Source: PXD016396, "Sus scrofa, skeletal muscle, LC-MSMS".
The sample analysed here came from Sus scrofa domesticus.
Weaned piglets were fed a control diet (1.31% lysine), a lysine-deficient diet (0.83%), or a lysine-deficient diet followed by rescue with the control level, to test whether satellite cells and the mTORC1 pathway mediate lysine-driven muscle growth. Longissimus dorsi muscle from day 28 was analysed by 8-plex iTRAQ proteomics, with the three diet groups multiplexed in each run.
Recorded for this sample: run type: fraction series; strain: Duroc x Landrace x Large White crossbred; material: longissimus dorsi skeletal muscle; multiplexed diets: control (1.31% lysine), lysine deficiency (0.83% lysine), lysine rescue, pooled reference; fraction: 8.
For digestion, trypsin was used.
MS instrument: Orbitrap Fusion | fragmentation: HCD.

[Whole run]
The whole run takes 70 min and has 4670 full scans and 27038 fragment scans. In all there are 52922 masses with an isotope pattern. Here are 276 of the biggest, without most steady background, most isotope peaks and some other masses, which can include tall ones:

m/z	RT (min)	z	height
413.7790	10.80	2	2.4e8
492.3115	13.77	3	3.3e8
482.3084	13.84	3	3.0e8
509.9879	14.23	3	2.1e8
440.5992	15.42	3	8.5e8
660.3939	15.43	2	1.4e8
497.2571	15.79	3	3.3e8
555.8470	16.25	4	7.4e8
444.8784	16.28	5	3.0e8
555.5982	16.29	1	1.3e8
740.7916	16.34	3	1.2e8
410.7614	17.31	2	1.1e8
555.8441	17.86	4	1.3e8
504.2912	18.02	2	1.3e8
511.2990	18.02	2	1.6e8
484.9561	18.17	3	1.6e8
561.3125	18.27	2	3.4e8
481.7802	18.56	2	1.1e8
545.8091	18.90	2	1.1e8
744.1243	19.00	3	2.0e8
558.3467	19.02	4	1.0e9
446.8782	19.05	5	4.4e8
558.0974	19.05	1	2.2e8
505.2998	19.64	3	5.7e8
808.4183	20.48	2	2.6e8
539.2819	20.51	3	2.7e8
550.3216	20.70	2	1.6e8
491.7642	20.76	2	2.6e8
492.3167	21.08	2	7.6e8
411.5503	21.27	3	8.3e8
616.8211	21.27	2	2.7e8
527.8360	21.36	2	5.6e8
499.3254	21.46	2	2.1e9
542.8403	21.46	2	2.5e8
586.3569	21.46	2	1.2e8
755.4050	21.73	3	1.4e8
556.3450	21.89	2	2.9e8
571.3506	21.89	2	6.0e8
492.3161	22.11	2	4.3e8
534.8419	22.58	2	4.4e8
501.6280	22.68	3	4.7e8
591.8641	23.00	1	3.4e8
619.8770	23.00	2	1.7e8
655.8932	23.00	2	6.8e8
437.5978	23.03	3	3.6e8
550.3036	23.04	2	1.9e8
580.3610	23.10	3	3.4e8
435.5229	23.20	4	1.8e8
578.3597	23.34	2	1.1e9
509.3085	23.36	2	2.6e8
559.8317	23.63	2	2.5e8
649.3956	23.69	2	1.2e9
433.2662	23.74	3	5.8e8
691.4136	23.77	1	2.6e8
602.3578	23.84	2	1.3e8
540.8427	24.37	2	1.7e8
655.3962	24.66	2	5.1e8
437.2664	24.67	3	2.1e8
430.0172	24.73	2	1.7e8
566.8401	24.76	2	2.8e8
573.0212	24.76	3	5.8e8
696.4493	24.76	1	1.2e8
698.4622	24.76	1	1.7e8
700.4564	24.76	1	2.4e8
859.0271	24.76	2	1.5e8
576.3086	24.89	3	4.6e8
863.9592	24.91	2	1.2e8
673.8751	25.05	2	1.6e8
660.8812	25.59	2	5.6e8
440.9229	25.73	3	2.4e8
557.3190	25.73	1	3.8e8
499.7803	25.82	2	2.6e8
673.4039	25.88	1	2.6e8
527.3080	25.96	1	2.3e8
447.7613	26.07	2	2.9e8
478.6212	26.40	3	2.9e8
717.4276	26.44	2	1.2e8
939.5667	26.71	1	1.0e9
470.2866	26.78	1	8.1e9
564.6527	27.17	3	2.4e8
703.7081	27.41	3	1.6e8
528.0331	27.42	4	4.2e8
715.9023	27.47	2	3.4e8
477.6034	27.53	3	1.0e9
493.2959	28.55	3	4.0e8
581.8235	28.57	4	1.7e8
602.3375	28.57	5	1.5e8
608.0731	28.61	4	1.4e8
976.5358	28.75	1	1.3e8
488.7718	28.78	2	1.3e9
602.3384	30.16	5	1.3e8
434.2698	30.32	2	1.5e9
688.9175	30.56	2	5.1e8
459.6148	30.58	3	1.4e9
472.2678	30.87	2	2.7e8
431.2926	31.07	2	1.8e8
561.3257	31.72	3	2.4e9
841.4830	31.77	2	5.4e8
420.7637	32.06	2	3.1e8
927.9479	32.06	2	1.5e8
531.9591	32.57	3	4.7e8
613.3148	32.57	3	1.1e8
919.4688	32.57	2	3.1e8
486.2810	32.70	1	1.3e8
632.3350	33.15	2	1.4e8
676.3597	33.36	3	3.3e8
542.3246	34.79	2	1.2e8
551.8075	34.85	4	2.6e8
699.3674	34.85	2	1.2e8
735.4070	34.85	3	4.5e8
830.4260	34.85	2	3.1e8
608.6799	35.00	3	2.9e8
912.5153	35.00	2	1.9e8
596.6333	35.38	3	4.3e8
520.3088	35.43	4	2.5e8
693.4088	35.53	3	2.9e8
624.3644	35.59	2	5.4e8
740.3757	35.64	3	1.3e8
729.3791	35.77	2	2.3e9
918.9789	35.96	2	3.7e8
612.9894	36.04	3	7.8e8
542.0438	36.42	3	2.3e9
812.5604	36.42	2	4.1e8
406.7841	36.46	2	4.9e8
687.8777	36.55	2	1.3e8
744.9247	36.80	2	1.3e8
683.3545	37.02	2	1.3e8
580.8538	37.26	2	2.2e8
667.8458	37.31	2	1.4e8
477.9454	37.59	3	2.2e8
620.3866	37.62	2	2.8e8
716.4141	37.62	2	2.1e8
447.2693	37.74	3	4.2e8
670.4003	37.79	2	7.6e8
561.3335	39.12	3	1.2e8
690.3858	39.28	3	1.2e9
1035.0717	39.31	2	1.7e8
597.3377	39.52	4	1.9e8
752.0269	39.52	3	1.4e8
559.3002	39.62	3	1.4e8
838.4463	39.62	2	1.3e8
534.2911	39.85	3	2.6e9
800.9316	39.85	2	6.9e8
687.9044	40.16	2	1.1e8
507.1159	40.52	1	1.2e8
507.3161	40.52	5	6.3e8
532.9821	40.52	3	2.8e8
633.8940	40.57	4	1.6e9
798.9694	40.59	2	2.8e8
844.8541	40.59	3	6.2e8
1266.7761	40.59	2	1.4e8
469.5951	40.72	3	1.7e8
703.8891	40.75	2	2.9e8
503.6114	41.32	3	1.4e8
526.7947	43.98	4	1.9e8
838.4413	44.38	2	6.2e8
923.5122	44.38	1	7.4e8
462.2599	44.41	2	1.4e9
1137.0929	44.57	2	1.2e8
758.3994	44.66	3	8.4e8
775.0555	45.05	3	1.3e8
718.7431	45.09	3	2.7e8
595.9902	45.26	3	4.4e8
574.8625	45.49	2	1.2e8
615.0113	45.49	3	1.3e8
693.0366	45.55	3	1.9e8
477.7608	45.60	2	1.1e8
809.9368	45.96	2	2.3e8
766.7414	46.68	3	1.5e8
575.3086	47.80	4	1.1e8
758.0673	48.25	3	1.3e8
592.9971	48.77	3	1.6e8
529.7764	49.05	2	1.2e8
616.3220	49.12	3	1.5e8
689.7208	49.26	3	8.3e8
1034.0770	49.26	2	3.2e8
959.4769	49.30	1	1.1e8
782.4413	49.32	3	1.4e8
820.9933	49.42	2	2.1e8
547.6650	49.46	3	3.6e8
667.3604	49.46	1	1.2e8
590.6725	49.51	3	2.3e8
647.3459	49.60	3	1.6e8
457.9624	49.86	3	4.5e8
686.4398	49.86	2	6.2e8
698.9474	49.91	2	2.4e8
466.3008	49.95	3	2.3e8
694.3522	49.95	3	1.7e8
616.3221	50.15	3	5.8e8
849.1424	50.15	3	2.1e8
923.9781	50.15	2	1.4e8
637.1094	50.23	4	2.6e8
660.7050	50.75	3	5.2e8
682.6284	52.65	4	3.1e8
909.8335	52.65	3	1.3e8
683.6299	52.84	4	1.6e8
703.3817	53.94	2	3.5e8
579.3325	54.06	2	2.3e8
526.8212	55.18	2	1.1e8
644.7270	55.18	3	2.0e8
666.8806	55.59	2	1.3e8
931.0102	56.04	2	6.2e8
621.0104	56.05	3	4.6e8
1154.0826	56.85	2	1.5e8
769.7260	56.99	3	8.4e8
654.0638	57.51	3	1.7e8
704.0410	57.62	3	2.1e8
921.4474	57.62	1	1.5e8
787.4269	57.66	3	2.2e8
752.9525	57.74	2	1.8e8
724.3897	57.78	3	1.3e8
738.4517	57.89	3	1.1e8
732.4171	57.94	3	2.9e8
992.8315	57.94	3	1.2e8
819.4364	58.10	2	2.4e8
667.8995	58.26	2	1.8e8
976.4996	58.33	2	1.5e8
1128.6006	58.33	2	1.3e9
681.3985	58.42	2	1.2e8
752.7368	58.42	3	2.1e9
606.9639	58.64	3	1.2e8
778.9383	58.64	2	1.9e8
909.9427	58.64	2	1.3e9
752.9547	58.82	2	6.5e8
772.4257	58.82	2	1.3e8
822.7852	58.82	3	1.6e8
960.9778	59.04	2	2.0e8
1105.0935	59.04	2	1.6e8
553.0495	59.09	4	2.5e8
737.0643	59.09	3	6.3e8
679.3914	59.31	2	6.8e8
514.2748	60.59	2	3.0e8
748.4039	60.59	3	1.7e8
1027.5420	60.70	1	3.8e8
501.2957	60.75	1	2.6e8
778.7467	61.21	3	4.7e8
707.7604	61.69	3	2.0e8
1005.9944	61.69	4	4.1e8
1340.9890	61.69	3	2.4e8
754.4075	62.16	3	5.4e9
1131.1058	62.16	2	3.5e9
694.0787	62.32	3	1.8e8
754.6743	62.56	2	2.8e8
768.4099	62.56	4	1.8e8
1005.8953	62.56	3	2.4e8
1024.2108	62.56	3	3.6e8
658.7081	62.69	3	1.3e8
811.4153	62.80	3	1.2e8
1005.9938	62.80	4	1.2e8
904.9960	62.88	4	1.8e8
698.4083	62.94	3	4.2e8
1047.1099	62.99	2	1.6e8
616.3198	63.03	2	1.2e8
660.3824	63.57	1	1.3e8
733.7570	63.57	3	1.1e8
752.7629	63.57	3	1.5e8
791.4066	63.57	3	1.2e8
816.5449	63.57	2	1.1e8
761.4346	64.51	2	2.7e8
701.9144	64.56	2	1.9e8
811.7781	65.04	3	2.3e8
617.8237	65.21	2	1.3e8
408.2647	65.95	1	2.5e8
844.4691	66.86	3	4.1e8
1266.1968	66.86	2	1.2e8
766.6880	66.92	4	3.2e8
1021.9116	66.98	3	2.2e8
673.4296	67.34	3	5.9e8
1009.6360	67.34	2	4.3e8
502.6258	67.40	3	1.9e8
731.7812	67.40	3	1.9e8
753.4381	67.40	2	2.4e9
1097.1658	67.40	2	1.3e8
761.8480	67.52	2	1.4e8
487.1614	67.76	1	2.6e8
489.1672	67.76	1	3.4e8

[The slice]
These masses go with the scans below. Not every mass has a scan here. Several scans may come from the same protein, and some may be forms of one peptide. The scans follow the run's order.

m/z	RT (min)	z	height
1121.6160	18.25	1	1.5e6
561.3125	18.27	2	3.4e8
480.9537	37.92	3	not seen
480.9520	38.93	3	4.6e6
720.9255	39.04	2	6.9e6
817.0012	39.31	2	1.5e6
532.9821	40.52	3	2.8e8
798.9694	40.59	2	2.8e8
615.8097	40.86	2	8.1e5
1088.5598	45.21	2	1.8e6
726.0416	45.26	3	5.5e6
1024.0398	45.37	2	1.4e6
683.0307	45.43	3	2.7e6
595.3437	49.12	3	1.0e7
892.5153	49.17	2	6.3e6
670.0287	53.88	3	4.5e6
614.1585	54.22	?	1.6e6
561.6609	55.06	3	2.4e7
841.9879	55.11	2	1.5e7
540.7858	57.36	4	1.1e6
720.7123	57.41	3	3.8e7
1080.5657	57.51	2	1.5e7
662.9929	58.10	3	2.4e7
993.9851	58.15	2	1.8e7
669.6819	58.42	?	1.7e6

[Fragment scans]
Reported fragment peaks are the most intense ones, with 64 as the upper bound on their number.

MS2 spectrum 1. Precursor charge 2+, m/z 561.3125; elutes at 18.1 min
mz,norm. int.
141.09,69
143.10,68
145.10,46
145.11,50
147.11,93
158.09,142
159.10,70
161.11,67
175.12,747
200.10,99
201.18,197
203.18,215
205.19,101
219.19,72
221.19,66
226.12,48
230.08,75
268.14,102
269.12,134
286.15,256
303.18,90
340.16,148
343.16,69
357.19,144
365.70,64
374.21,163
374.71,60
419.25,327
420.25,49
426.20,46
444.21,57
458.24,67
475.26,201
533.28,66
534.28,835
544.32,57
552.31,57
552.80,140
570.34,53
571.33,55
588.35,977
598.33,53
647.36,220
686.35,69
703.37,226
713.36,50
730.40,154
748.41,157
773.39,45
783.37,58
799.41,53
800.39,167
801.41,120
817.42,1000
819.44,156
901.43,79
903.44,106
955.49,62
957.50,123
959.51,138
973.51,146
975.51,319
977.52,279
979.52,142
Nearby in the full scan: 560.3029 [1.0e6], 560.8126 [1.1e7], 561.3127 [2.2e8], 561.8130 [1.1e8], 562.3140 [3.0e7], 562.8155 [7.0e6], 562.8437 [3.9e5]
Fragment ions: 158.09 -> y1-NH3, 175.12 -> y1, 200.10 -> internal-AQ, 286.15 -> y2-NH3, 303.18 -> y2, 357.19 -> y3-NH3, 374.21 -> y3, 419.25 -> b1, 458.24 -> y4-NH3, 475.26 -> y4, 534.28 -> b2, 552.31 -> prec-H2O^2+, 552.80 -> prec-NH3^2+, 570.34 -> y5-H2O, 571.33 -> y5-NH3, 588.35 -> y5, 647.36 -> b3, 686.35 -> y6-NH3, 703.37 -> y6, 730.40 -> b4-H2O, 748.41 -> b4, 819.44 -> b5
Match: [iTRAQ8plex]-NDLTAQR [very high, 99%]

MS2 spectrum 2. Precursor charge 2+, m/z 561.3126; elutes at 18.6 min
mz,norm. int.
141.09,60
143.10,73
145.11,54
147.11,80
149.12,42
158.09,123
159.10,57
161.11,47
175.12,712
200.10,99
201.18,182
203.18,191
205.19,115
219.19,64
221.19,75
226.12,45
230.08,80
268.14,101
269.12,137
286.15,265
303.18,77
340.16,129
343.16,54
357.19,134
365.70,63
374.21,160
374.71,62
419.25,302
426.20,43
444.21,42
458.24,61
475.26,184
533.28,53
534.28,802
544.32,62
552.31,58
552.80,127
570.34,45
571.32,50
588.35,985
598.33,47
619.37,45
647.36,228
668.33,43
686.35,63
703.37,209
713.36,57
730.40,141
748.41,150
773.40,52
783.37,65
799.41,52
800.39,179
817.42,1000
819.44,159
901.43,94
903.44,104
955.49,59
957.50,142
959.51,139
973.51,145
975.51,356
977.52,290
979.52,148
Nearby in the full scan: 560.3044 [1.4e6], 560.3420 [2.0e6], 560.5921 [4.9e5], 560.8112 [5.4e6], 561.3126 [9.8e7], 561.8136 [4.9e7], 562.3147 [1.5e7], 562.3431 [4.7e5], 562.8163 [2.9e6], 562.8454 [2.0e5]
The same precursor as scan 1 and at about the same time. Shared peaks include scan 1's b4, b5, y1, y2, y3, y4, y5 and y6.
Fragment ions: 158.09 -> y1-NH3, 175.12 -> y1, 200.10 -> internal-AQ, 286.15 -> y2-NH3, 303.18 -> y2, 357.19 -> y3-NH3, 374.21 -> y3, 419.25 -> b1, 458.24 -> y4-NH3, 475.26 -> y4, 534.28 -> b2, 552.31 -> prec-H2O^2+, 552.80 -> prec-NH3^2+, 570.34 -> y5-H2O, 571.32 -> y5-NH3, 588.35 -> y5, 619.37 -> a3, 647.36 -> b3, 686.35 -> y6-NH3, 703.37 -> y6, 730.40 -> b4-H2O, 748.41 -> b4, 819.44 -> b5
Match: [iTRAQ8plex]-NDLTAQR [very high, 99%]

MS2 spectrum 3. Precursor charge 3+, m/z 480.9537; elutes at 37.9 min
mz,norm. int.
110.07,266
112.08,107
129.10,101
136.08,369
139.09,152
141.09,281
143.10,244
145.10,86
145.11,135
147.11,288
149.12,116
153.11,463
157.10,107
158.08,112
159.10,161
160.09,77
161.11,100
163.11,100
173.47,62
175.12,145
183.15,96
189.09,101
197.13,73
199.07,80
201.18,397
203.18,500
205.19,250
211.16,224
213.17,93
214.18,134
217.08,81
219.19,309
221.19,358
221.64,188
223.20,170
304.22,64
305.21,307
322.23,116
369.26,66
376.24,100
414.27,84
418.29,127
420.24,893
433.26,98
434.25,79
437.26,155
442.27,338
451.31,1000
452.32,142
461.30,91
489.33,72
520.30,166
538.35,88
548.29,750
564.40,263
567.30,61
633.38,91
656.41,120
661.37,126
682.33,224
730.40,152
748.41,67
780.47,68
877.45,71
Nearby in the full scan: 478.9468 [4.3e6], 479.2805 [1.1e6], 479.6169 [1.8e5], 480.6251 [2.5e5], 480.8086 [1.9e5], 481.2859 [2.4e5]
Fragment ions: 305.21 -> whole tag, 420.24 -> b1, 451.31 -> y1, 520.30 -> a2, 548.29 -> b2, 564.40 -> y2, 633.38 -> a3, 661.37 -> b3, 730.40 -> b4-H2O, 748.41 -> b4, 780.47 -> y4, 877.45 -> b5
Match: [iTRAQ8plex]-DQLSELK[iTRAQ8plex] [very high, 99%]

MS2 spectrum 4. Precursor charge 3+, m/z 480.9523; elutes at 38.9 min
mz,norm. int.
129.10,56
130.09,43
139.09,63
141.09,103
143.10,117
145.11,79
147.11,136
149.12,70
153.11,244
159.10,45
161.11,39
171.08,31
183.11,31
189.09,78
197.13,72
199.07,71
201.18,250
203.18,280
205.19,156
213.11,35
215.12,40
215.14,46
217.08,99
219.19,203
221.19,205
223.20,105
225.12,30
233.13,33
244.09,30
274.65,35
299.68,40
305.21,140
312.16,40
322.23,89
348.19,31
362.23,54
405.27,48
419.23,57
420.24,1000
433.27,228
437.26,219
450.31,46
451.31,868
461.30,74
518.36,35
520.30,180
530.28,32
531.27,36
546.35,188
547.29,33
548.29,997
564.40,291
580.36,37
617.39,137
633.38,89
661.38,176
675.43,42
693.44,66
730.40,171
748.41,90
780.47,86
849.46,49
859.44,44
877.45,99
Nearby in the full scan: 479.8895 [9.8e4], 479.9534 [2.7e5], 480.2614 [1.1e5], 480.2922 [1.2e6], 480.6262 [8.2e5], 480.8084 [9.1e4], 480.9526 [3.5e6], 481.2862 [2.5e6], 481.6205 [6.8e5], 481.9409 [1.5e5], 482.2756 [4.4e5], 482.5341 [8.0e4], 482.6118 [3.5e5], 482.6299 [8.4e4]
Same precursor as scan 3. Shared peaks include scan 3's b1, b2, b3, b4, b5, y1, y2 and y4.
Fragment ions: 189.09 -> internal-SE-CO, 199.07 -> internal-SE-H2O, 217.08 -> internal-SE, 305.21 -> whole tag, 420.24 -> b1, 451.31 -> y1, 520.30 -> a2, 530.28 -> b2-H2O, 531.27 -> b2-NH3, 548.29 -> b2, 564.40 -> y2, 633.38 -> a3, 661.38 -> b3, 675.43 -> y3-H2O, 693.44 -> y3, 730.40 -> b4-H2O, 748.41 -> b4, 780.47 -> y4, 849.46 -> a5, 859.44 -> b5-H2O, 877.45 -> b5
Match: [iTRAQ8plex]-DQLSELK[iTRAQ8plex] [very high, 99%]

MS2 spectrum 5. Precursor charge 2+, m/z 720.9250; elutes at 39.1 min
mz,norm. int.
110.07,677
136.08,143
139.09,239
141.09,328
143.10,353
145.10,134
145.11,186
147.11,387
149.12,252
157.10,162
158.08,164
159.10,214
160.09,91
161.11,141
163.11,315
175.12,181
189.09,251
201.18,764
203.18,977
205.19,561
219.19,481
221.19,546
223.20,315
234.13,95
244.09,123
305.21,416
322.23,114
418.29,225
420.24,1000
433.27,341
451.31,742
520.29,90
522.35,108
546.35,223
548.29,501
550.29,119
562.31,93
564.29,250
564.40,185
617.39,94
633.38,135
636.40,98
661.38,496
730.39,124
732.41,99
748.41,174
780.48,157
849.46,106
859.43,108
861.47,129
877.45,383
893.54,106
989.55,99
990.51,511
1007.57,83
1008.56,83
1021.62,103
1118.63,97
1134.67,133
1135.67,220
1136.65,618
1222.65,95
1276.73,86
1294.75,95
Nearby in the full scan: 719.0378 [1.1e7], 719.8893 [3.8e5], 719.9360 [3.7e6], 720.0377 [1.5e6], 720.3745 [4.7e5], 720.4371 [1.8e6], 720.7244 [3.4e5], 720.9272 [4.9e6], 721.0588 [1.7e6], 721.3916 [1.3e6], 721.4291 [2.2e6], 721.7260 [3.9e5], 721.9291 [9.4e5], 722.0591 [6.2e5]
The same neutral mass as scan 4, in a different charge state and at about the same time. Recurring here: scan 4's b1, b2, b3, b4, b5, y1, y2 and y4.
Fragment ions: 305.21 -> whole tag, 420.24 -> b1, 451.31 -> y1, 520.29 -> a2, 548.29 -> b2, 564.40 -> y2, 633.38 -> a3, 661.38 -> b3, 730.39 -> b4-H2O, 748.41 -> b4, 780.48 -> y4, 849.46 -> a5, 859.43 -> b5-H2O, 877.45 -> b5, 893.54 -> y5, 1021.62 -> y6
Match: [iTRAQ8plex]-DQLSELK[iTRAQ8plex] [very high, 98%]

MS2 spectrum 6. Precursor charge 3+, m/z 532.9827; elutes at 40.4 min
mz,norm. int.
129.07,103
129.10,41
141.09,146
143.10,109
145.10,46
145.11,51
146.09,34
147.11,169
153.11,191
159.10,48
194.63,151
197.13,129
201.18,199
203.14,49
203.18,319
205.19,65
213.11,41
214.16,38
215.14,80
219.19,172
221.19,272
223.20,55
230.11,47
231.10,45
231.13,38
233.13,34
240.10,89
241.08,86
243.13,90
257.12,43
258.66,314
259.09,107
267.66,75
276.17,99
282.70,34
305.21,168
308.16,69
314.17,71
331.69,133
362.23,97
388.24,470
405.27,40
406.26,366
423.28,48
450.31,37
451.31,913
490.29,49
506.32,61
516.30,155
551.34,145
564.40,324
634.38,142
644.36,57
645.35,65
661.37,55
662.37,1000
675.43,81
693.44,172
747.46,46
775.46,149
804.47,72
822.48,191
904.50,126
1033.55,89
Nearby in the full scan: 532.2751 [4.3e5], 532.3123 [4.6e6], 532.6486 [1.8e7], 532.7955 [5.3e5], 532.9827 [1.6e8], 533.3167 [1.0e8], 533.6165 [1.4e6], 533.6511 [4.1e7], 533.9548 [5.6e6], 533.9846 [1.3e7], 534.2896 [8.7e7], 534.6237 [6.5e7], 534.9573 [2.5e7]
Fragment ions: 215.14 -> internal-IE-CO, 231.10 -> internal-EE-CO, 241.08 -> internal-EE-H2O, 243.13 -> internal-IE, 257.12 -> internal-QQ, 259.09 -> internal-EE, 282.70 -> y2^2+, 406.26 -> b1, 451.31 -> y1, 506.32 -> a2, 516.30 -> b2-H2O, 564.40 -> y2, 634.38 -> a3, 644.36 -> b3-H2O, 645.35 -> b3-NH3, 662.37 -> b3, 675.43 -> y3-H2O, 693.44 -> y3, 747.46 -> a4, 775.46 -> b4, 804.47 -> y4-H2O, 822.48 -> y4, 904.50 -> b5, 1033.55 -> b6
Match: [iTRAQ8plex]-TQQIEELK[iTRAQ8plex] [low, 50%]; else [iTRAQ8plex]-TQQLEELK[iTRAQ8plex] [low, 50%]

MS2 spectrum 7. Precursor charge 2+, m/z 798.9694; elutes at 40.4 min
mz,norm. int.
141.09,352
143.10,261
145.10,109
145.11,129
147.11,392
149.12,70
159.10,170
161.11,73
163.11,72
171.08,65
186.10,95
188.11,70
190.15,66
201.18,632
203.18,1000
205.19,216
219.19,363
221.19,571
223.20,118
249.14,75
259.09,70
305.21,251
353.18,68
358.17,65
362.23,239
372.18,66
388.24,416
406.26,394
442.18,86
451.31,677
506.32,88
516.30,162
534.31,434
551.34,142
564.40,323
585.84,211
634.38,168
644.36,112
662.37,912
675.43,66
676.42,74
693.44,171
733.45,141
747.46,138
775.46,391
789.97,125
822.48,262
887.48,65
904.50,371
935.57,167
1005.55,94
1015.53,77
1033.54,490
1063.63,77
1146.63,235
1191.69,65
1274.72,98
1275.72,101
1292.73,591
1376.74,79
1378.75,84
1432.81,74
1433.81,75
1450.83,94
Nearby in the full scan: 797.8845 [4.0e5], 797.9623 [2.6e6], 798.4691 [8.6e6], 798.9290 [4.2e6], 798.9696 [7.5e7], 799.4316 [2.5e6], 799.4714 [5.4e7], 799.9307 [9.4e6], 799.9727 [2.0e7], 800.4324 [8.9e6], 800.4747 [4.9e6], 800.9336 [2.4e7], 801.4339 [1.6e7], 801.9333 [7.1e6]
Fragment ions: 259.09 -> internal-EE, 372.18 -> internal-IEE, 406.26 -> b1, 451.31 -> y1, 506.32 -> a2, 516.30 -> b2-H2O, 534.31 -> b2, 564.40 -> y2, 634.38 -> a3, 644.36 -> b3-H2O, 662.37 -> b3, 675.43 -> y3-H2O, 693.44 -> y3, 747.46 -> a4, 775.46 -> b4, 789.97 -> prec-H2O^2+, 822.48 -> y4, 887.48 -> b5-NH3, 904.50 -> b5, 935.57 -> y5, 1005.55 -> a6, 1015.53 -> b6-H2O, 1033.54 -> b6, 1063.63 -> y6, 1146.63 -> b7, 1191.69 -> y7
Match: [iTRAQ8plex]-TQQIEELK[iTRAQ8plex] [low, 50%]; else [iTRAQ8plex]-TQQLEELK[iTRAQ8plex] [low, 50%]

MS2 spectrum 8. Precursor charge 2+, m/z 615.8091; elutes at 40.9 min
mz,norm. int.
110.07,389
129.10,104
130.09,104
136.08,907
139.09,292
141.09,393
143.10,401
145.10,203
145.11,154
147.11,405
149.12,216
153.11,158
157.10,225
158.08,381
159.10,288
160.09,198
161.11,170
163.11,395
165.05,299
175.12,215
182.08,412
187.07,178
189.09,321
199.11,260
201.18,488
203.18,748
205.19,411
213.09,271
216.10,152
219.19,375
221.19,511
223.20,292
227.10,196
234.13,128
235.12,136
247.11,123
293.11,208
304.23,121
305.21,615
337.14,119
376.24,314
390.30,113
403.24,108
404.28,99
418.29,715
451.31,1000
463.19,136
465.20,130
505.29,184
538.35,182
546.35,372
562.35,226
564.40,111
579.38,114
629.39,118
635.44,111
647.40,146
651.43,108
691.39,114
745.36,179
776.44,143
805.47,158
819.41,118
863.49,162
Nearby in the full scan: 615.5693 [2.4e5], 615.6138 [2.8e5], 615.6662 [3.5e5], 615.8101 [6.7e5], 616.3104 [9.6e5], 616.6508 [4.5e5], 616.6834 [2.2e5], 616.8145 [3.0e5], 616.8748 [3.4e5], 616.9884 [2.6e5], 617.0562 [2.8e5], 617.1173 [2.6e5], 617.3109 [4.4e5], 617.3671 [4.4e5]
Fragment ions: 136.08 -> Y immonium, 182.08 -> y1, 293.11 -> y2-H2O, 390.30 -> a1, 418.29 -> b1, 546.35 -> b2, 629.39 -> b3-H2O, 647.40 -> b3, 776.44 -> b4, 863.49 -> b5
Match: [iTRAQ8plex]-LQTESGEY [very high, 98%]

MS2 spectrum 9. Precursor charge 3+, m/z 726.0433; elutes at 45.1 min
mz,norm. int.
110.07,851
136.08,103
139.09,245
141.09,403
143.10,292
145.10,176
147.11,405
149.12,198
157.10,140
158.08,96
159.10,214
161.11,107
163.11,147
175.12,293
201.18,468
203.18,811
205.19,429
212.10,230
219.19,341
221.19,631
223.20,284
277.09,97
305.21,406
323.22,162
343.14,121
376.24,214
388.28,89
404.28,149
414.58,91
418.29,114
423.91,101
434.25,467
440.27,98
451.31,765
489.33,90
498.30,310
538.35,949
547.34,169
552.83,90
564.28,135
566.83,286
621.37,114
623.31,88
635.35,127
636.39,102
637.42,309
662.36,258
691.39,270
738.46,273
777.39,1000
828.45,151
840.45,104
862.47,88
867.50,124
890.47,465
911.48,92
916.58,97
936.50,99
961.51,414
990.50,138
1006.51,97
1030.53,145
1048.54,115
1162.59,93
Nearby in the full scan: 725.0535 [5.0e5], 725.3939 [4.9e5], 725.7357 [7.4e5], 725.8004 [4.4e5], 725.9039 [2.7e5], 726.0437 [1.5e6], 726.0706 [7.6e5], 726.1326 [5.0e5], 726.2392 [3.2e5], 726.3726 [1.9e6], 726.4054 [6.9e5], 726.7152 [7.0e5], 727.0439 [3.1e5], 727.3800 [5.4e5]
Fragment ions: 434.25 -> b1, 451.31 -> y1, 538.35 -> y2, 547.34 -> b2, 637.42 -> y3, 662.36 -> b3, 738.46 -> y4, 777.39 -> b4, 862.47 -> a5, 867.50 -> y5, 890.47 -> b5, 961.51 -> b6, 1030.53 -> b7-H2O, 1048.54 -> b7, 1162.59 -> b8
Match: [iTRAQ8plex]-EIDDLASNM[Oxidation]ETVSK[iTRAQ8plex] [very high, 99%]

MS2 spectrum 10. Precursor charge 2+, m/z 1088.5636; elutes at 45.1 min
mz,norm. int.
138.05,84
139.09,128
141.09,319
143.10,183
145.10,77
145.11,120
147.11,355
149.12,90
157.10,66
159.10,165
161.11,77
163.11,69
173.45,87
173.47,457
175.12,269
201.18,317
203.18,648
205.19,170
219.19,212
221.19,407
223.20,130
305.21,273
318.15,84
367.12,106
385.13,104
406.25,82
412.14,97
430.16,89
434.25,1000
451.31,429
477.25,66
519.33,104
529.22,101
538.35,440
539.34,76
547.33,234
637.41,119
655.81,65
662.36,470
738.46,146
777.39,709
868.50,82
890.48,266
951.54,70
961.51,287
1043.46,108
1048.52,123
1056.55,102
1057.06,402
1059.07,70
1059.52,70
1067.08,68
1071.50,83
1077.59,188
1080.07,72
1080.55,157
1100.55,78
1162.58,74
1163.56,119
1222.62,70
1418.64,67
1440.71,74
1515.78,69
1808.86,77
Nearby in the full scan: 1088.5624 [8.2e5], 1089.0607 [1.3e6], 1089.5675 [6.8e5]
The same neutral mass as scan 9, at another charge and at about the same time. Shared peaks include that scan's b5, b6, b7, b8, y1, y2, y3 and y4.
Fragment ions: 305.21 -> whole tag, 406.25 -> a1, 434.25 -> b1, 451.31 -> y1, 519.33 -> a2, 538.35 -> y2, 547.33 -> b2, 637.41 -> y3, 662.36 -> b3, 738.46 -> y4, 777.39 -> b4, 890.48 -> b5, 961.51 -> b6, 1048.52 -> b7, 1162.58 -> b8
Match: [iTRAQ8plex]-EIDDLASNM[Oxidation]ETVSK[iTRAQ8plex] [very high, 99%]

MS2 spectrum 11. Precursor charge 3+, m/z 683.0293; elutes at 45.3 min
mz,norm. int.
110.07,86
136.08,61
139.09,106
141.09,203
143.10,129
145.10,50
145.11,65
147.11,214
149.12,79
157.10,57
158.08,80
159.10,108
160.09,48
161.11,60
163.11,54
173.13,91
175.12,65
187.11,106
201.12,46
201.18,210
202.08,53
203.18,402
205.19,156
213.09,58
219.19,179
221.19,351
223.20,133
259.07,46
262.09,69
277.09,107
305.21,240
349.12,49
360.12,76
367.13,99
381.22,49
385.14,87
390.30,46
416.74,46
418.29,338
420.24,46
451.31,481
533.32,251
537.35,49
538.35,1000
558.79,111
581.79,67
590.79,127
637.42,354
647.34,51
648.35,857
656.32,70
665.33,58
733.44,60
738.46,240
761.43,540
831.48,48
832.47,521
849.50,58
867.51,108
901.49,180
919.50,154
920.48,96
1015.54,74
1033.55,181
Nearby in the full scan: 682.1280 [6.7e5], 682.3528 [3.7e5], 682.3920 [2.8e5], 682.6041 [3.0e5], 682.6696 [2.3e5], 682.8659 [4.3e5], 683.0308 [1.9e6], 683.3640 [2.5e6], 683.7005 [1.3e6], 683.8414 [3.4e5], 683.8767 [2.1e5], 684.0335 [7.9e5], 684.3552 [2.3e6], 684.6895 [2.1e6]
Relative to scan 9, the neutral mass is about 129.04 Da lighter. Shared peaks include that scan's y1, y2, y3, y4 and y5. Moved by the same mass: that scan's b2 to 418.29 (b1 here), b3 to 533.32 (b2 here), b4 to 648.35 (b3 here), b5 to 761.43 (b4 here), b6 to 832.47 (b5 here).
Fragment ions: 173.13 -> internal-TV-CO, 187.11 -> internal-VS, 201.12 -> internal-TV, 202.08 -> internal-SN, 259.07 -> internal-M[Oxidation]E-H2O, 262.09 -> internal-NM[Oxidation], 277.09 -> internal-M[Oxidation]E, 349.12 -> internal-SNM[Oxidation], 390.30 -> a1, 418.29 -> b1, 451.31 -> y1, 533.32 -> b2, 538.35 -> y2, 637.42 -> y3, 648.35 -> b3, 733.44 -> a4, 738.46 -> y4, 761.43 -> b4, 832.47 -> b5, 849.50 -> y5-H2O, 867.51 -> y5, 901.49 -> b6-H2O, 919.50 -> b6, 1015.54 -> b7-H2O, 1033.55 -> b7
Match: [iTRAQ8plex]-IDDLASNM[Oxidation]ETVSK[iTRAQ8plex] [very high, 99%]

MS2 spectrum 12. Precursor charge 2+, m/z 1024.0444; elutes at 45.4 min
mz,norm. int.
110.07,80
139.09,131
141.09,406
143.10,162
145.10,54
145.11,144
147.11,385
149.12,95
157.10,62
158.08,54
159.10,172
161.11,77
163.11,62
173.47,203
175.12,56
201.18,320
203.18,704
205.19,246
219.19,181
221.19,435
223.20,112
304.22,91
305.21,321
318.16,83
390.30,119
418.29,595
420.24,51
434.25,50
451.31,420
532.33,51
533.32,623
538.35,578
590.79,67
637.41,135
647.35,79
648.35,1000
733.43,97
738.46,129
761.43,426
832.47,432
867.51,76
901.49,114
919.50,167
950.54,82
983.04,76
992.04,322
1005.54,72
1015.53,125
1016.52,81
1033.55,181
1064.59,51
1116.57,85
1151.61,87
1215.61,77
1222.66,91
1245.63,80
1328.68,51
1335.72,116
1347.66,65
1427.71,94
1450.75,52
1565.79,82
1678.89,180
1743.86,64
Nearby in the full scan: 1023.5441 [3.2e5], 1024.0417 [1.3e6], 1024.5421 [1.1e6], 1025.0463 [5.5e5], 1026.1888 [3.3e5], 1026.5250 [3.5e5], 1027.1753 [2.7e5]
Same neutral mass as scan 11, in a different charge state and at about the same time. Shared peaks include scan 11's b5, b6, b7, y1, y2, y3, y4 and y5.
Fragment ions: 390.30 -> a1, 418.29 -> b1, 451.31 -> y1, 533.32 -> b2, 538.35 -> y2, 637.41 -> y3, 648.35 -> b3, 733.43 -> a4, 738.46 -> y4, 761.43 -> b4, 832.47 -> b5, 867.51 -> y5, 901.49 -> b6-H2O, 919.50 -> b6, 950.54 -> y6-CH4SO, 992.04 -> prec-CH4SO^2+, 1015.53 -> prec-NH3^2+, 1016.52 -> b7-NH3, 1033.55 -> b7, 1151.61 -> y8-CH4SO, 1215.61 -> y8, 1222.66 -> y9-CH4SO, 1245.63 -> b9-CH4SO, 1450.75 -> y11-CH4SO, 1565.79 -> y12-CH4SO
Match: [iTRAQ8plex]-IDDLASNM[Oxidation]ETVSK[iTRAQ8plex] [very high, 99%]

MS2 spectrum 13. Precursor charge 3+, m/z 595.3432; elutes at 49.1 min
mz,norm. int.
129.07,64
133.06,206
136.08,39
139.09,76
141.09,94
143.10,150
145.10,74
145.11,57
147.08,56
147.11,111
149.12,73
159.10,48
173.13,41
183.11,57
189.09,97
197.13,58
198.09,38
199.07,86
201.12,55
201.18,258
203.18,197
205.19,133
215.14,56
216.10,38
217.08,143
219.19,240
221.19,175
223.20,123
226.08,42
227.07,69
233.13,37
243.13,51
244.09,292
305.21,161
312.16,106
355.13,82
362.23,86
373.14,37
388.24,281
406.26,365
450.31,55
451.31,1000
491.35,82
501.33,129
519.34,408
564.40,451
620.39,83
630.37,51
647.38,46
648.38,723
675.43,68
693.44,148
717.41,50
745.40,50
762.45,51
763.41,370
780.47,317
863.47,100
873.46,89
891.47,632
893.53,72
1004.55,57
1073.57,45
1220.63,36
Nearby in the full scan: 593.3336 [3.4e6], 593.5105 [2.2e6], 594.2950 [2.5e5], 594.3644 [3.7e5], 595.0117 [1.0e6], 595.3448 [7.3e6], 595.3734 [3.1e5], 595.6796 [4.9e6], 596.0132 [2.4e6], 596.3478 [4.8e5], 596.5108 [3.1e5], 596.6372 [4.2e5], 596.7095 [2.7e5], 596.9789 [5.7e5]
Relative to scan 3, this peptide measures about 343.17 Da heavier. Recurring here: that scan's y1, y2 and y4. Shifted by that mass: that scan's b1 to 763.41 (b4 here), b2 to 891.47 (b5 here), b3 to 1004.55 (b6 here), b5 to 1220.63 (b8 here).
Fragment ions: 173.13 -> internal-LS-CO, 183.11 -> internal-LS-H2O, 189.09 -> internal-SE-CO, 199.07 -> internal-SE-H2O, 201.12 -> internal-LS, 215.14 -> internal-LE-CO, 216.10 -> internal-DQ-CO, 217.08 -> internal-SE, 243.13 -> internal-LE, 244.09 -> internal-DQ, 355.13 -> internal-EDQ-H2O, 373.14 -> internal-EDQ, 406.26 -> b1, 451.31 -> y1, 491.35 -> a2, 501.33 -> b2-H2O, 519.34 -> b2, 564.40 -> y2, 620.39 -> a3, 630.37 -> b3-H2O, 648.38 -> b3, 675.43 -> y3-H2O, 693.44 -> y3, 745.40 -> b4-H2O, 763.41 -> b4, 780.47 -> y4, 863.47 -> a5, 873.46 -> b5-H2O, 891.47 -> b5, 1004.55 -> b6, 1073.57 -> b7-H2O, 1220.63 -> b8
Match: [iTRAQ8plex]-TLEDQLSELK[iTRAQ8plex] [very high, 99%]

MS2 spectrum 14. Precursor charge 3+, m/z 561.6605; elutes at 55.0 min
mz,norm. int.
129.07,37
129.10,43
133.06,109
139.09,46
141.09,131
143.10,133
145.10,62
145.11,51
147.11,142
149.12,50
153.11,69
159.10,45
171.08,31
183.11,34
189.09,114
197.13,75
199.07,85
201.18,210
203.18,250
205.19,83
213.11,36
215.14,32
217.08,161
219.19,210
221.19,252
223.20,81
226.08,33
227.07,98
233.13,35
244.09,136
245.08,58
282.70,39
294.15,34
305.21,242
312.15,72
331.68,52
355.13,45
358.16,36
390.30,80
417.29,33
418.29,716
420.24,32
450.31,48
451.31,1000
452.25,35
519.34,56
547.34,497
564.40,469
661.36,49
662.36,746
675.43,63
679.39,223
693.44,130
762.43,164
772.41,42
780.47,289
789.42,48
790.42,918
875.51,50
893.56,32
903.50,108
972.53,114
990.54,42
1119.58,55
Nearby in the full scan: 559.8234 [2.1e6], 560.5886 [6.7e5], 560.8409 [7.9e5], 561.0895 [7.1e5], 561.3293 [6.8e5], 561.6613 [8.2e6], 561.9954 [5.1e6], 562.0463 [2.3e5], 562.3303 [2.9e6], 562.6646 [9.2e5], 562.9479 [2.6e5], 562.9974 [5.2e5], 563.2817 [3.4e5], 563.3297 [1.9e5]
Compared with scan 13, this peptide measures about 101.05 Da lighter. Shared peaks include scan 13's y1, y2, y3 and y4. Moved by the same mass: that scan's b2 to 418.29 (b1 here), b3 to 547.34 (b2 here), b4 to 662.36 (b3 here), b5 to 790.42 (b4 here), b6 to 903.50 (b5 here).
Fragment ions: 189.09 -> internal-SE-CO, 199.07 -> internal-SE-H2O, 217.08 -> internal-SE, 227.07 -> internal-ED-H2O, 244.09 -> internal-DQ, 245.08 -> internal-ED, 282.70 -> y2^2+, 390.30 -> a1, 418.29 -> b1, 451.31 -> y1, 519.34 -> a2, 547.34 -> b2, 564.40 -> y2, 662.36 -> b3, 675.43 -> y3-H2O, 693.44 -> y3, 762.43 -> a4, 772.41 -> b4-H2O, 780.47 -> y4, 790.42 -> b4, 875.51 -> a5, 893.56 -> y5, 903.50 -> b5, 972.53 -> b6-H2O, 990.54 -> b6, 1119.58 -> b7
Match: [iTRAQ8plex]-LEDQLSELK[iTRAQ8plex] [very high, 99%]

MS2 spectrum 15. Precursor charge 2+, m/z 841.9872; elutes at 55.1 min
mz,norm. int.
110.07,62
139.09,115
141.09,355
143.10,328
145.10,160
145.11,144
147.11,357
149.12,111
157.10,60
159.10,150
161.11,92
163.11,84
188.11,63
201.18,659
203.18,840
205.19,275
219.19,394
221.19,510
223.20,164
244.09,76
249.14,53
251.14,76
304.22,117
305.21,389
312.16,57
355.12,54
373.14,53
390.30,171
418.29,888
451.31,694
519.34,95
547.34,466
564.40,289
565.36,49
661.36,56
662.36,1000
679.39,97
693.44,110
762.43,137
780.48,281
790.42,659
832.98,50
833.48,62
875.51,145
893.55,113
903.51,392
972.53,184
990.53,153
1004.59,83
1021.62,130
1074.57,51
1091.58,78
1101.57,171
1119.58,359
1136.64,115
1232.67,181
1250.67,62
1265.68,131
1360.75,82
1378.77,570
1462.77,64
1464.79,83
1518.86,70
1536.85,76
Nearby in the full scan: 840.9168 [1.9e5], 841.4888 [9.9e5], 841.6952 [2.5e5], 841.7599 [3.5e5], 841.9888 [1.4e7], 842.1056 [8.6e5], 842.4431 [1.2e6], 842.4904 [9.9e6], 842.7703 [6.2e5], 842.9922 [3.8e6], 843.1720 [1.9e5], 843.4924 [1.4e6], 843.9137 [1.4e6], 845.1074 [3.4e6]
Same neutral mass as scan 14, in a different charge state and at about the same time. Recurring here: scan 14's b5, b6, b7, y1, y2, y3, y4 and y5.
Fragment ions: 244.09 -> internal-DQ, 355.12 -> internal-EDQ-H2O, 373.14 -> internal-EDQ, 390.30 -> a1, 418.29 -> b1, 451.31 -> y1, 519.34 -> a2, 547.34 -> b2, 564.40 -> y2, 662.36 -> b3, 693.44 -> y3, 780.48 -> y4, 790.42 -> b4, 832.98 -> prec-H2O^2+, 833.48 -> prec-NH3^2+, 875.51 -> a5, 893.55 -> y5, 903.51 -> b5, 972.53 -> b6-H2O, 990.53 -> b6, 1004.59 -> y6-NH3, 1021.62 -> y6, 1091.58 -> a7, 1101.57 -> b7-H2O, 1119.58 -> b7, 1136.64 -> y7, 1232.67 -> b8, 1265.68 -> y8
Match: [iTRAQ8plex]-LEDQLSELK[iTRAQ8plex] [very high, 99%]

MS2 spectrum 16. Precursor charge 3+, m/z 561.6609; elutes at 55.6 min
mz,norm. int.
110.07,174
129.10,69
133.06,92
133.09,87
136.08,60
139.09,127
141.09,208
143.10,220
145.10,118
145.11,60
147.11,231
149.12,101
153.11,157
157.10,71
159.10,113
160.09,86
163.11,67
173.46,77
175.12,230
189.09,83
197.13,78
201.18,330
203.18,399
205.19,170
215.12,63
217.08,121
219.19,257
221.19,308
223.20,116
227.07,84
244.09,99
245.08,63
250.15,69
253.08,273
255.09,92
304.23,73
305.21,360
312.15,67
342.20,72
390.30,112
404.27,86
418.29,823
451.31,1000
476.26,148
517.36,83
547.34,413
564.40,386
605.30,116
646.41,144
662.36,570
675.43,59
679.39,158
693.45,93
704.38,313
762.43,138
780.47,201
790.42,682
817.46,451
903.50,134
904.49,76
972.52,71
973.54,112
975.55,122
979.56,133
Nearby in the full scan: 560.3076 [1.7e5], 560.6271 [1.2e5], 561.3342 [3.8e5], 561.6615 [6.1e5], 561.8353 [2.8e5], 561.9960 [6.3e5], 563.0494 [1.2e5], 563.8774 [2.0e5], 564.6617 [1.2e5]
Same neutral mass as scan 15, in a different charge state and at about the same time. Recurring here: that scan's b2, b3, b4, b5, y1, y2, y3 and y4.
Fragment ions: 390.30 -> a1, 418.29 -> b1, 451.31 -> y1, 547.34 -> b2, 564.40 -> y2, 662.36 -> b3, 675.43 -> y3-H2O, 693.45 -> y3, 780.47 -> y4, 790.42 -> b4, 903.50 -> b5, 972.52 -> b6-H2O
Match: [iTRAQ8plex]-LEDQLSELK[iTRAQ8plex] [very high, 99%]

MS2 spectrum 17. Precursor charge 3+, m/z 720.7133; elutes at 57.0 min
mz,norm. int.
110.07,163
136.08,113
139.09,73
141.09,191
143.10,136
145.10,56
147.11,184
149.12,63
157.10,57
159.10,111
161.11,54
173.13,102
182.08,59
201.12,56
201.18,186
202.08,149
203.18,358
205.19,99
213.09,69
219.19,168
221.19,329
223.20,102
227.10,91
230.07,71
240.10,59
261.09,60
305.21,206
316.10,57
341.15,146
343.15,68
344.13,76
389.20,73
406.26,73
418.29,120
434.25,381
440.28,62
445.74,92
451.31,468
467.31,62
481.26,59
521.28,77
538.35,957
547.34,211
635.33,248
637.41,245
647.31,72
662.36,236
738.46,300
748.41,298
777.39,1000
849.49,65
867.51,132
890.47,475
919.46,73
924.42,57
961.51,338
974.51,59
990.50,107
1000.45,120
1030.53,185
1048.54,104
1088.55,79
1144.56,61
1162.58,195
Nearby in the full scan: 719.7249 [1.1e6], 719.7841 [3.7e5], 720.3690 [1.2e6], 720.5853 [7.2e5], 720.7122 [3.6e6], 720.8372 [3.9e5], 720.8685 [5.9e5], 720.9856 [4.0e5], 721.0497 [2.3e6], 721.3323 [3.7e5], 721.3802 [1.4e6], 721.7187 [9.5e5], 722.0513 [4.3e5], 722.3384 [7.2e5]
Compared with scan 9, this peptide measures about 15.99 Da lighter. The peaks in common include that scan's b6, b7, b8, y1, y2, y3, y4 and y5.
Fragment ions: 173.13 -> internal-TV-CO, 201.12 -> internal-TV, 202.08 -> internal-SN, 261.09 -> internal-ME, 305.21 -> whole tag, 406.26 -> a1, 434.25 -> b1, 451.31 -> y1, 538.35 -> y2, 547.34 -> b2, 637.41 -> y3, 662.36 -> b3, 738.46 -> y4, 777.39 -> b4, 849.49 -> y5-H2O, 867.51 -> y5, 890.47 -> b5, 961.51 -> b6, 1030.53 -> b7-H2O, 1048.54 -> b7, 1144.56 -> b8-H2O, 1162.58 -> b8
Match: [iTRAQ8plex]-EIDDLASNMETVSK[iTRAQ8plex] [very high, 99%]

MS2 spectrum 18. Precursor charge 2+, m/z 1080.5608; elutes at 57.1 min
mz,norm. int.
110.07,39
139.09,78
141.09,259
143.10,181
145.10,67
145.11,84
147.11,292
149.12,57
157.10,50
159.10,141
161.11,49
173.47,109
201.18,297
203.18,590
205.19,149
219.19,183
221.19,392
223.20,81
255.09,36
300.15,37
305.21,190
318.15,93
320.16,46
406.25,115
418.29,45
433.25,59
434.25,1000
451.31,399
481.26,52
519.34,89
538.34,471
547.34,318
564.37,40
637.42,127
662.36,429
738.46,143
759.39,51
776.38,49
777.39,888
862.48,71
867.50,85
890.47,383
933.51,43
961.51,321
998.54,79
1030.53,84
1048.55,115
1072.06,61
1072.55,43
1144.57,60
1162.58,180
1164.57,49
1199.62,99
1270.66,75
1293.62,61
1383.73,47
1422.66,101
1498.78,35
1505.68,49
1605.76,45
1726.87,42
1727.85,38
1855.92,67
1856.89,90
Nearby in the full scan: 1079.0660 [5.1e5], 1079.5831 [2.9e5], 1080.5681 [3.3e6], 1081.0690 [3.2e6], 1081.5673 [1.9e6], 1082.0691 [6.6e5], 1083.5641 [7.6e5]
The same neutral mass as scan 17, in a different charge state and at about the same time. Recurring here: scan 17's b6, b7, b8, y1, y2, y3, y4 and y5.
Fragment ions: 406.25 -> a1, 434.25 -> b1, 451.31 -> y1, 519.34 -> a2, 538.34 -> y2, 547.34 -> b2, 637.42 -> y3, 662.36 -> b3, 738.46 -> y4, 759.39 -> b4-H2O, 777.39 -> b4, 862.48 -> a5, 867.50 -> y5, 890.47 -> b5, 961.51 -> b6, 998.54 -> y6, 1030.53 -> b7-H2O, 1048.55 -> b7, 1072.06 -> prec-NH3^2+, 1144.57 -> b8-H2O, 1162.58 -> b8, 1199.62 -> y8, 1270.66 -> y9, 1293.62 -> b9, 1383.73 -> y10, 1422.66 -> b10, 1498.78 -> y11, 1505.68 -> b11-H2O, 1605.76 -> b12-NH3, 1726.87 -> y13
Match: [iTRAQ8plex]-EIDDLASNMETVSK[iTRAQ8plex] [very high, 99%]

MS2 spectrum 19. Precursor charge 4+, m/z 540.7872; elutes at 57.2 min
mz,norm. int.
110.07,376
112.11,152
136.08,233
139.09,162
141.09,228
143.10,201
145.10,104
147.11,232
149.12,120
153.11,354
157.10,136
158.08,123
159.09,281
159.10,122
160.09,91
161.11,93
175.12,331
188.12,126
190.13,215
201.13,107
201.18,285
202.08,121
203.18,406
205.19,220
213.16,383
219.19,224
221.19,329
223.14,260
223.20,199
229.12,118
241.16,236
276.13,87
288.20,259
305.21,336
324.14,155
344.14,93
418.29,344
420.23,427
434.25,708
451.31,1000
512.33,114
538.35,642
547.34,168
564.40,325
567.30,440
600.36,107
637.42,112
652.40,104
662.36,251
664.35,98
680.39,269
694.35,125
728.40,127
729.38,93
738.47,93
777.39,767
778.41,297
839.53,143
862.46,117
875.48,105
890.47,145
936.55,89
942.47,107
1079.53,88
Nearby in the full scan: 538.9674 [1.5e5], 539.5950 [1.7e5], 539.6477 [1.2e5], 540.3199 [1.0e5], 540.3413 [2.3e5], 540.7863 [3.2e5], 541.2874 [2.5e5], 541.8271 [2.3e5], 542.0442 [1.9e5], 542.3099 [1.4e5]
Same neutral mass as scan 17, at another charge and at about the same time. Recurring here: scan 17's b2, b3, b4, b5, y1, y2, y3 and y4.
Fragment ions: 344.14 -> internal-IDD, 434.25 -> b1, 451.31 -> y1, 538.35 -> y2, 547.34 -> b2, 637.42 -> y3, 662.36 -> b3, 738.47 -> y4, 777.39 -> b4, 890.47 -> b5
Match: [iTRAQ8plex]-EIDDLASNMETVSK[iTRAQ8plex] [very high, 99%]

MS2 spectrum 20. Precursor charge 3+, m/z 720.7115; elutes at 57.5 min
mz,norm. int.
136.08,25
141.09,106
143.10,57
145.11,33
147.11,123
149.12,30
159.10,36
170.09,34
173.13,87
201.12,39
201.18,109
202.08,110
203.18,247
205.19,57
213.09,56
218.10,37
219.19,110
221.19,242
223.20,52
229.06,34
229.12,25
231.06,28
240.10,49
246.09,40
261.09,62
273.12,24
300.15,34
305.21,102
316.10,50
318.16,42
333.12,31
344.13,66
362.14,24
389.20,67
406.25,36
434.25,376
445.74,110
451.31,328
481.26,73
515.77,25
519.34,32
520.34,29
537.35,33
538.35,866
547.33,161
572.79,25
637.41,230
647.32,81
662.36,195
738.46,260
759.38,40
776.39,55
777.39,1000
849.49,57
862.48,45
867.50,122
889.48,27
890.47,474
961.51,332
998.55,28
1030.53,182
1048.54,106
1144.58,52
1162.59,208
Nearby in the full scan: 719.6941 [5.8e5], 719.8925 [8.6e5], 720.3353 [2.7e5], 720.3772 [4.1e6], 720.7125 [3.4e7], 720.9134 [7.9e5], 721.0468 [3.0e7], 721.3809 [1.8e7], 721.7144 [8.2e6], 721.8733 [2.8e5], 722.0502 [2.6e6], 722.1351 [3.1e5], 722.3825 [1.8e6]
Same precursor as scan 17. Shared peaks include scan 17's b6, b7, b8, y1, y2, y3, y4 and y5.
Fragment ions: 173.13 -> internal-TV-CO, 201.12 -> internal-TV, 202.08 -> internal-SN, 218.10 -> internal-NM-CO, 229.12 -> internal-ID, 231.06 -> internal-DD, 246.09 -> internal-NM, 261.09 -> internal-ME, 273.12 -> internal-ASN, 333.12 -> internal-SNM, 362.14 -> internal-MET, 406.25 -> a1, 434.25 -> b1, 451.31 -> y1, 519.34 -> a2, 520.34 -> y2-H2O, 538.35 -> y2, 547.33 -> b2, 637.41 -> y3, 662.36 -> b3, 738.46 -> y4, 759.38 -> b4-H2O, 777.39 -> b4, 849.49 -> y5-H2O, 862.48 -> a5, 867.50 -> y5, 890.47 -> b5, 961.51 -> b6, 998.55 -> y6, 1030.53 -> b7-H2O, 1048.54 -> b7, 1144.58 -> b8-H2O, 1162.59 -> b8
Match: [iTRAQ8plex]-EIDDLASNMETVSK[iTRAQ8plex] [very high, 99%]

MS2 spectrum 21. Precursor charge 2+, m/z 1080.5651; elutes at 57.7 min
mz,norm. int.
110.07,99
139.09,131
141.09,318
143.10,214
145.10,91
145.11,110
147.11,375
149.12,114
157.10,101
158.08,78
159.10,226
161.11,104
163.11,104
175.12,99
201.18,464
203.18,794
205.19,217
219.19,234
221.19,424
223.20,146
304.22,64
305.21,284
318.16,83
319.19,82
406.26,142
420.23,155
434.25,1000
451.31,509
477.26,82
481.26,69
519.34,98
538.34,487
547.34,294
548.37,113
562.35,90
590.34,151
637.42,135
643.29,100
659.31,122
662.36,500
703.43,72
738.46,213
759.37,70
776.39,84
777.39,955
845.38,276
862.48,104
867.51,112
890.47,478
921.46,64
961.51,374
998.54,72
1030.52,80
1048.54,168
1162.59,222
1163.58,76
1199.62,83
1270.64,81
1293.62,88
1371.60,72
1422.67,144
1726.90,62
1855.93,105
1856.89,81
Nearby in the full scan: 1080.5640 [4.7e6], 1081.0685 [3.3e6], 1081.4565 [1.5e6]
Same neutral mass as scan 17, at another charge. Recurring here: that scan's b6, b7, b8, y1, y2, y3, y4 and y5.
Fragment ions: 305.21 -> whole tag, 406.26 -> a1, 434.25 -> b1, 451.31 -> y1, 519.34 -> a2, 538.34 -> y2, 547.34 -> b2, 637.42 -> y3, 662.36 -> b3, 738.46 -> y4, 759.37 -> b4-H2O, 777.39 -> b4, 862.48 -> a5, 867.51 -> y5, 890.47 -> b5, 961.51 -> b6, 998.54 -> y6, 1030.52 -> b7-H2O, 1048.54 -> b7, 1162.59 -> b8, 1199.62 -> y8, 1270.64 -> y9, 1293.62 -> b9, 1422.67 -> b10, 1726.90 -> y13
Match: [iTRAQ8plex]-EIDDLASNMETVSK[iTRAQ8plex] [very high, 99%]

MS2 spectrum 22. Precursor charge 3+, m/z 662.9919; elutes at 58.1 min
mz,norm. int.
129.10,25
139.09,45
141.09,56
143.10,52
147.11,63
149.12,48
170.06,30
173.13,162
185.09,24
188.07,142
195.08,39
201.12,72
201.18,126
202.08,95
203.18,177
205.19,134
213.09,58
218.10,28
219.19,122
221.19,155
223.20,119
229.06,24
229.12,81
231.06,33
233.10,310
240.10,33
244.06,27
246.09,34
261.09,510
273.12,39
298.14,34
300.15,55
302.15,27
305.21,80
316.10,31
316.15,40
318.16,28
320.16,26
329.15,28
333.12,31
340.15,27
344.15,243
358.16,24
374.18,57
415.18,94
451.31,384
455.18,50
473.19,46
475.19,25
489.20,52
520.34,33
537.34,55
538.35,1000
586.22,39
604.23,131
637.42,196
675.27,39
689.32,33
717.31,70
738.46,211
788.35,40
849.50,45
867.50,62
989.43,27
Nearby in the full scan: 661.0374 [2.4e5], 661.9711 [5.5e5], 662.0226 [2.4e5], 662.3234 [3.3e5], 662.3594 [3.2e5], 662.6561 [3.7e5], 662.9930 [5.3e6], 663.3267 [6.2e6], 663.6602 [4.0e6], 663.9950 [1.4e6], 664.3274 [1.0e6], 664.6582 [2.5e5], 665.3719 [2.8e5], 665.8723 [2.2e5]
Compared with scan 18, the neutral mass is about 173.15 Da lighter. The peaks in common include that scan's y1, y2, y3, y4 and y5. Moved by the same mass: scan 18's b1 to 261.09 (b2 here), b2 to 374.18 (b3 here), b3 to 489.20 (b4 here), b4 to 604.23 (b5 here), b5 to 717.31 (b6 here).
Fragment ions: 173.13 -> internal-TV-CO, 201.12 -> internal-TV, 202.08 -> internal-SN, 218.10 -> internal-NM-CO, 229.12 -> internal-ID, 231.06 -> internal-DD, 233.10 -> a2, 246.09 -> internal-NM, 261.09 -> b2, 273.12 -> internal-ASN, 300.15 -> internal-DLA, 333.12 -> internal-SNM, 340.15 -> internal-EID-H2O, 344.15 -> internal-IDD, 358.16 -> internal-EID, 374.18 -> b3, 415.18 -> internal-DDLA, 451.31 -> y1, 473.19 -> internal-EIDD, 489.20 -> b4, 520.34 -> y2-H2O, 538.35 -> y2, 586.22 -> b5-H2O, 604.23 -> b5, 637.42 -> y3, 689.32 -> a6, 717.31 -> b6, 738.46 -> y4, 788.35 -> b7, 849.50 -> y5-H2O, 867.50 -> y5, 989.43 -> b9
Match: MEIDDLASNMETVSK[iTRAQ8plex] [very high, 99%]

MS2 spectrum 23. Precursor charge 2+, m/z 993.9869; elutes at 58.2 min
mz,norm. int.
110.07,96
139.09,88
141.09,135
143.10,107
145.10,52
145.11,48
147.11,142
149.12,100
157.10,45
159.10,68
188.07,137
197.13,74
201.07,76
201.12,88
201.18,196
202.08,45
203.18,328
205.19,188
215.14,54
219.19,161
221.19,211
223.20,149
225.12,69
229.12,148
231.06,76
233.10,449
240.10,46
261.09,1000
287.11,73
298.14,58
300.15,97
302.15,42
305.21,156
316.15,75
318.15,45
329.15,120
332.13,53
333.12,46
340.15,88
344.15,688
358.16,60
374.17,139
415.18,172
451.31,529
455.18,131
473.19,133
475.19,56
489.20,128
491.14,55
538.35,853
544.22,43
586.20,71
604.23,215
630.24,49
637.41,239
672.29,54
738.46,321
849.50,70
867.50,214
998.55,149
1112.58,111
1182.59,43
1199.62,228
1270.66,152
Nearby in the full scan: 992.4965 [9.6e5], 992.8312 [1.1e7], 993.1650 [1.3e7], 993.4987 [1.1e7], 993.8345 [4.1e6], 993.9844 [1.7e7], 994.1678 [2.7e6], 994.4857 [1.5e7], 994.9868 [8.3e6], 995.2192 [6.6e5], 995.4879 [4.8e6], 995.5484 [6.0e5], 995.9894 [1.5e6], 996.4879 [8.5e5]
Same neutral mass as scan 22, at another charge and at about the same time. The peaks in common include that scan's b3, b4, b5, y1, y2, y3, y4 and y5.
Fragment ions: 201.12 -> internal-TV, 202.08 -> internal-SN, 229.12 -> internal-ID, 231.06 -> internal-DD, 233.10 -> a2, 261.09 -> b2, 300.15 -> internal-DLA, 333.12 -> internal-SNM, 340.15 -> internal-EID-H2O, 344.15 -> internal-IDD, 358.16 -> internal-EID, 374.17 -> b3, 415.18 -> internal-DDLA, 451.31 -> y1, 489.20 -> b4, 538.35 -> y2, 586.20 -> b5-H2O, 604.23 -> b5, 637.41 -> y3, 738.46 -> y4, 849.50 -> y5-H2O, 867.50 -> y5, 998.55 -> y6, 1112.58 -> y7, 1182.59 -> y8-NH3, 1199.62 -> y8, 1270.66 -> y9
Match: MEIDDLASNMETVSK[iTRAQ8plex] [very high, 99%]

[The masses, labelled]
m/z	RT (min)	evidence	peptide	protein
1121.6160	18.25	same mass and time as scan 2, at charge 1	[iTRAQ8plex]-NDLTAQR	MYH1 (or a close relative)
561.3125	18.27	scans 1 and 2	[iTRAQ8plex]-NDLTAQR	MYH1 (or a close relative)
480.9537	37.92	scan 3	[iTRAQ8plex]-DQLSELK[iTRAQ8plex]	MYH1 (or a close relative)
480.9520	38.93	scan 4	[iTRAQ8plex]-DQLSELK[iTRAQ8plex]	MYH1 (or a close relative)
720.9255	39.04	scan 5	[iTRAQ8plex]-DQLSELK[iTRAQ8plex]	MYH1 (or a close relative)
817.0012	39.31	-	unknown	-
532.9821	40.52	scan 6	[iTRAQ8plex]-TQQIEELK[iTRAQ8plex] (I or L uncertain)	MYH1 (or a close relative)
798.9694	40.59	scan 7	[iTRAQ8plex]-TQQIEELK[iTRAQ8plex] (I or L uncertain)	MYH1 (or a close relative)
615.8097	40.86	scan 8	[iTRAQ8plex]-LQTESGEY	MYH1
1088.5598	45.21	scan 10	[iTRAQ8plex]-EIDDLASNM[Oxidation]ETVSK[iTRAQ8plex]	MYH1 (or a close relative)
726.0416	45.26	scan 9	[iTRAQ8plex]-EIDDLASNM[Oxidation]ETVSK[iTRAQ8plex]	MYH1 (or a close relative)
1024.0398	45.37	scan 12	[iTRAQ8plex]-IDDLASNM[Oxidation]ETVSK[iTRAQ8plex]	MYH1 (or a close relative)
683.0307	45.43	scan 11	[iTRAQ8plex]-IDDLASNM[Oxidation]ETVSK[iTRAQ8plex]	MYH1 (or a close relative)
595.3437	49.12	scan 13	[iTRAQ8plex]-TLEDQLSELK[iTRAQ8plex]	MYH1 (or a close relative)
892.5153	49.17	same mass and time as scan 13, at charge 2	[iTRAQ8plex]-TLEDQLSELK[iTRAQ8plex]	MYH1 (or a close relative)
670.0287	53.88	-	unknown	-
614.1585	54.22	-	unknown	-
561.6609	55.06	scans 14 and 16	[iTRAQ8plex]-LEDQLSELK[iTRAQ8plex]	MYH1 (or a close relative)
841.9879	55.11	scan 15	[iTRAQ8plex]-LEDQLSELK[iTRAQ8plex]	MYH1 (or a close relative)
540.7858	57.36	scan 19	[iTRAQ8plex]-EIDDLASNMETVSK[iTRAQ8plex]	MYH1 (or a close relative)
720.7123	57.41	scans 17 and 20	[iTRAQ8plex]-EIDDLASNMETVSK[iTRAQ8plex]	MYH1 (or a close relative)
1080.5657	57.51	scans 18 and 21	[iTRAQ8plex]-EIDDLASNMETVSK[iTRAQ8plex]	MYH1 (or a close relative)
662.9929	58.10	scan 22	MEIDDLASNMETVSK[iTRAQ8plex]	MYH1 (or a close relative)
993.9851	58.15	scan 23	MEIDDLASNMETVSK[iTRAQ8plex]	MYH1 (or a close relative)
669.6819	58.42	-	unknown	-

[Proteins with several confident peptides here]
- Scans 1, 2, 3, 4, 5, 6, 7, 8, 9, 10, 11, 12, 13, 14, 15, 16, 17, 18, 19, 20, 21, 22 and 23: 9 peptides of Myosin-1 (MYH1, Q9TV61). These scans cover residues 1230-1244, 1255-1264, 1275-1281, 1284-1291 and 1313-1320 of its 1939 residues. 8 of the peptides could also come from a close relative.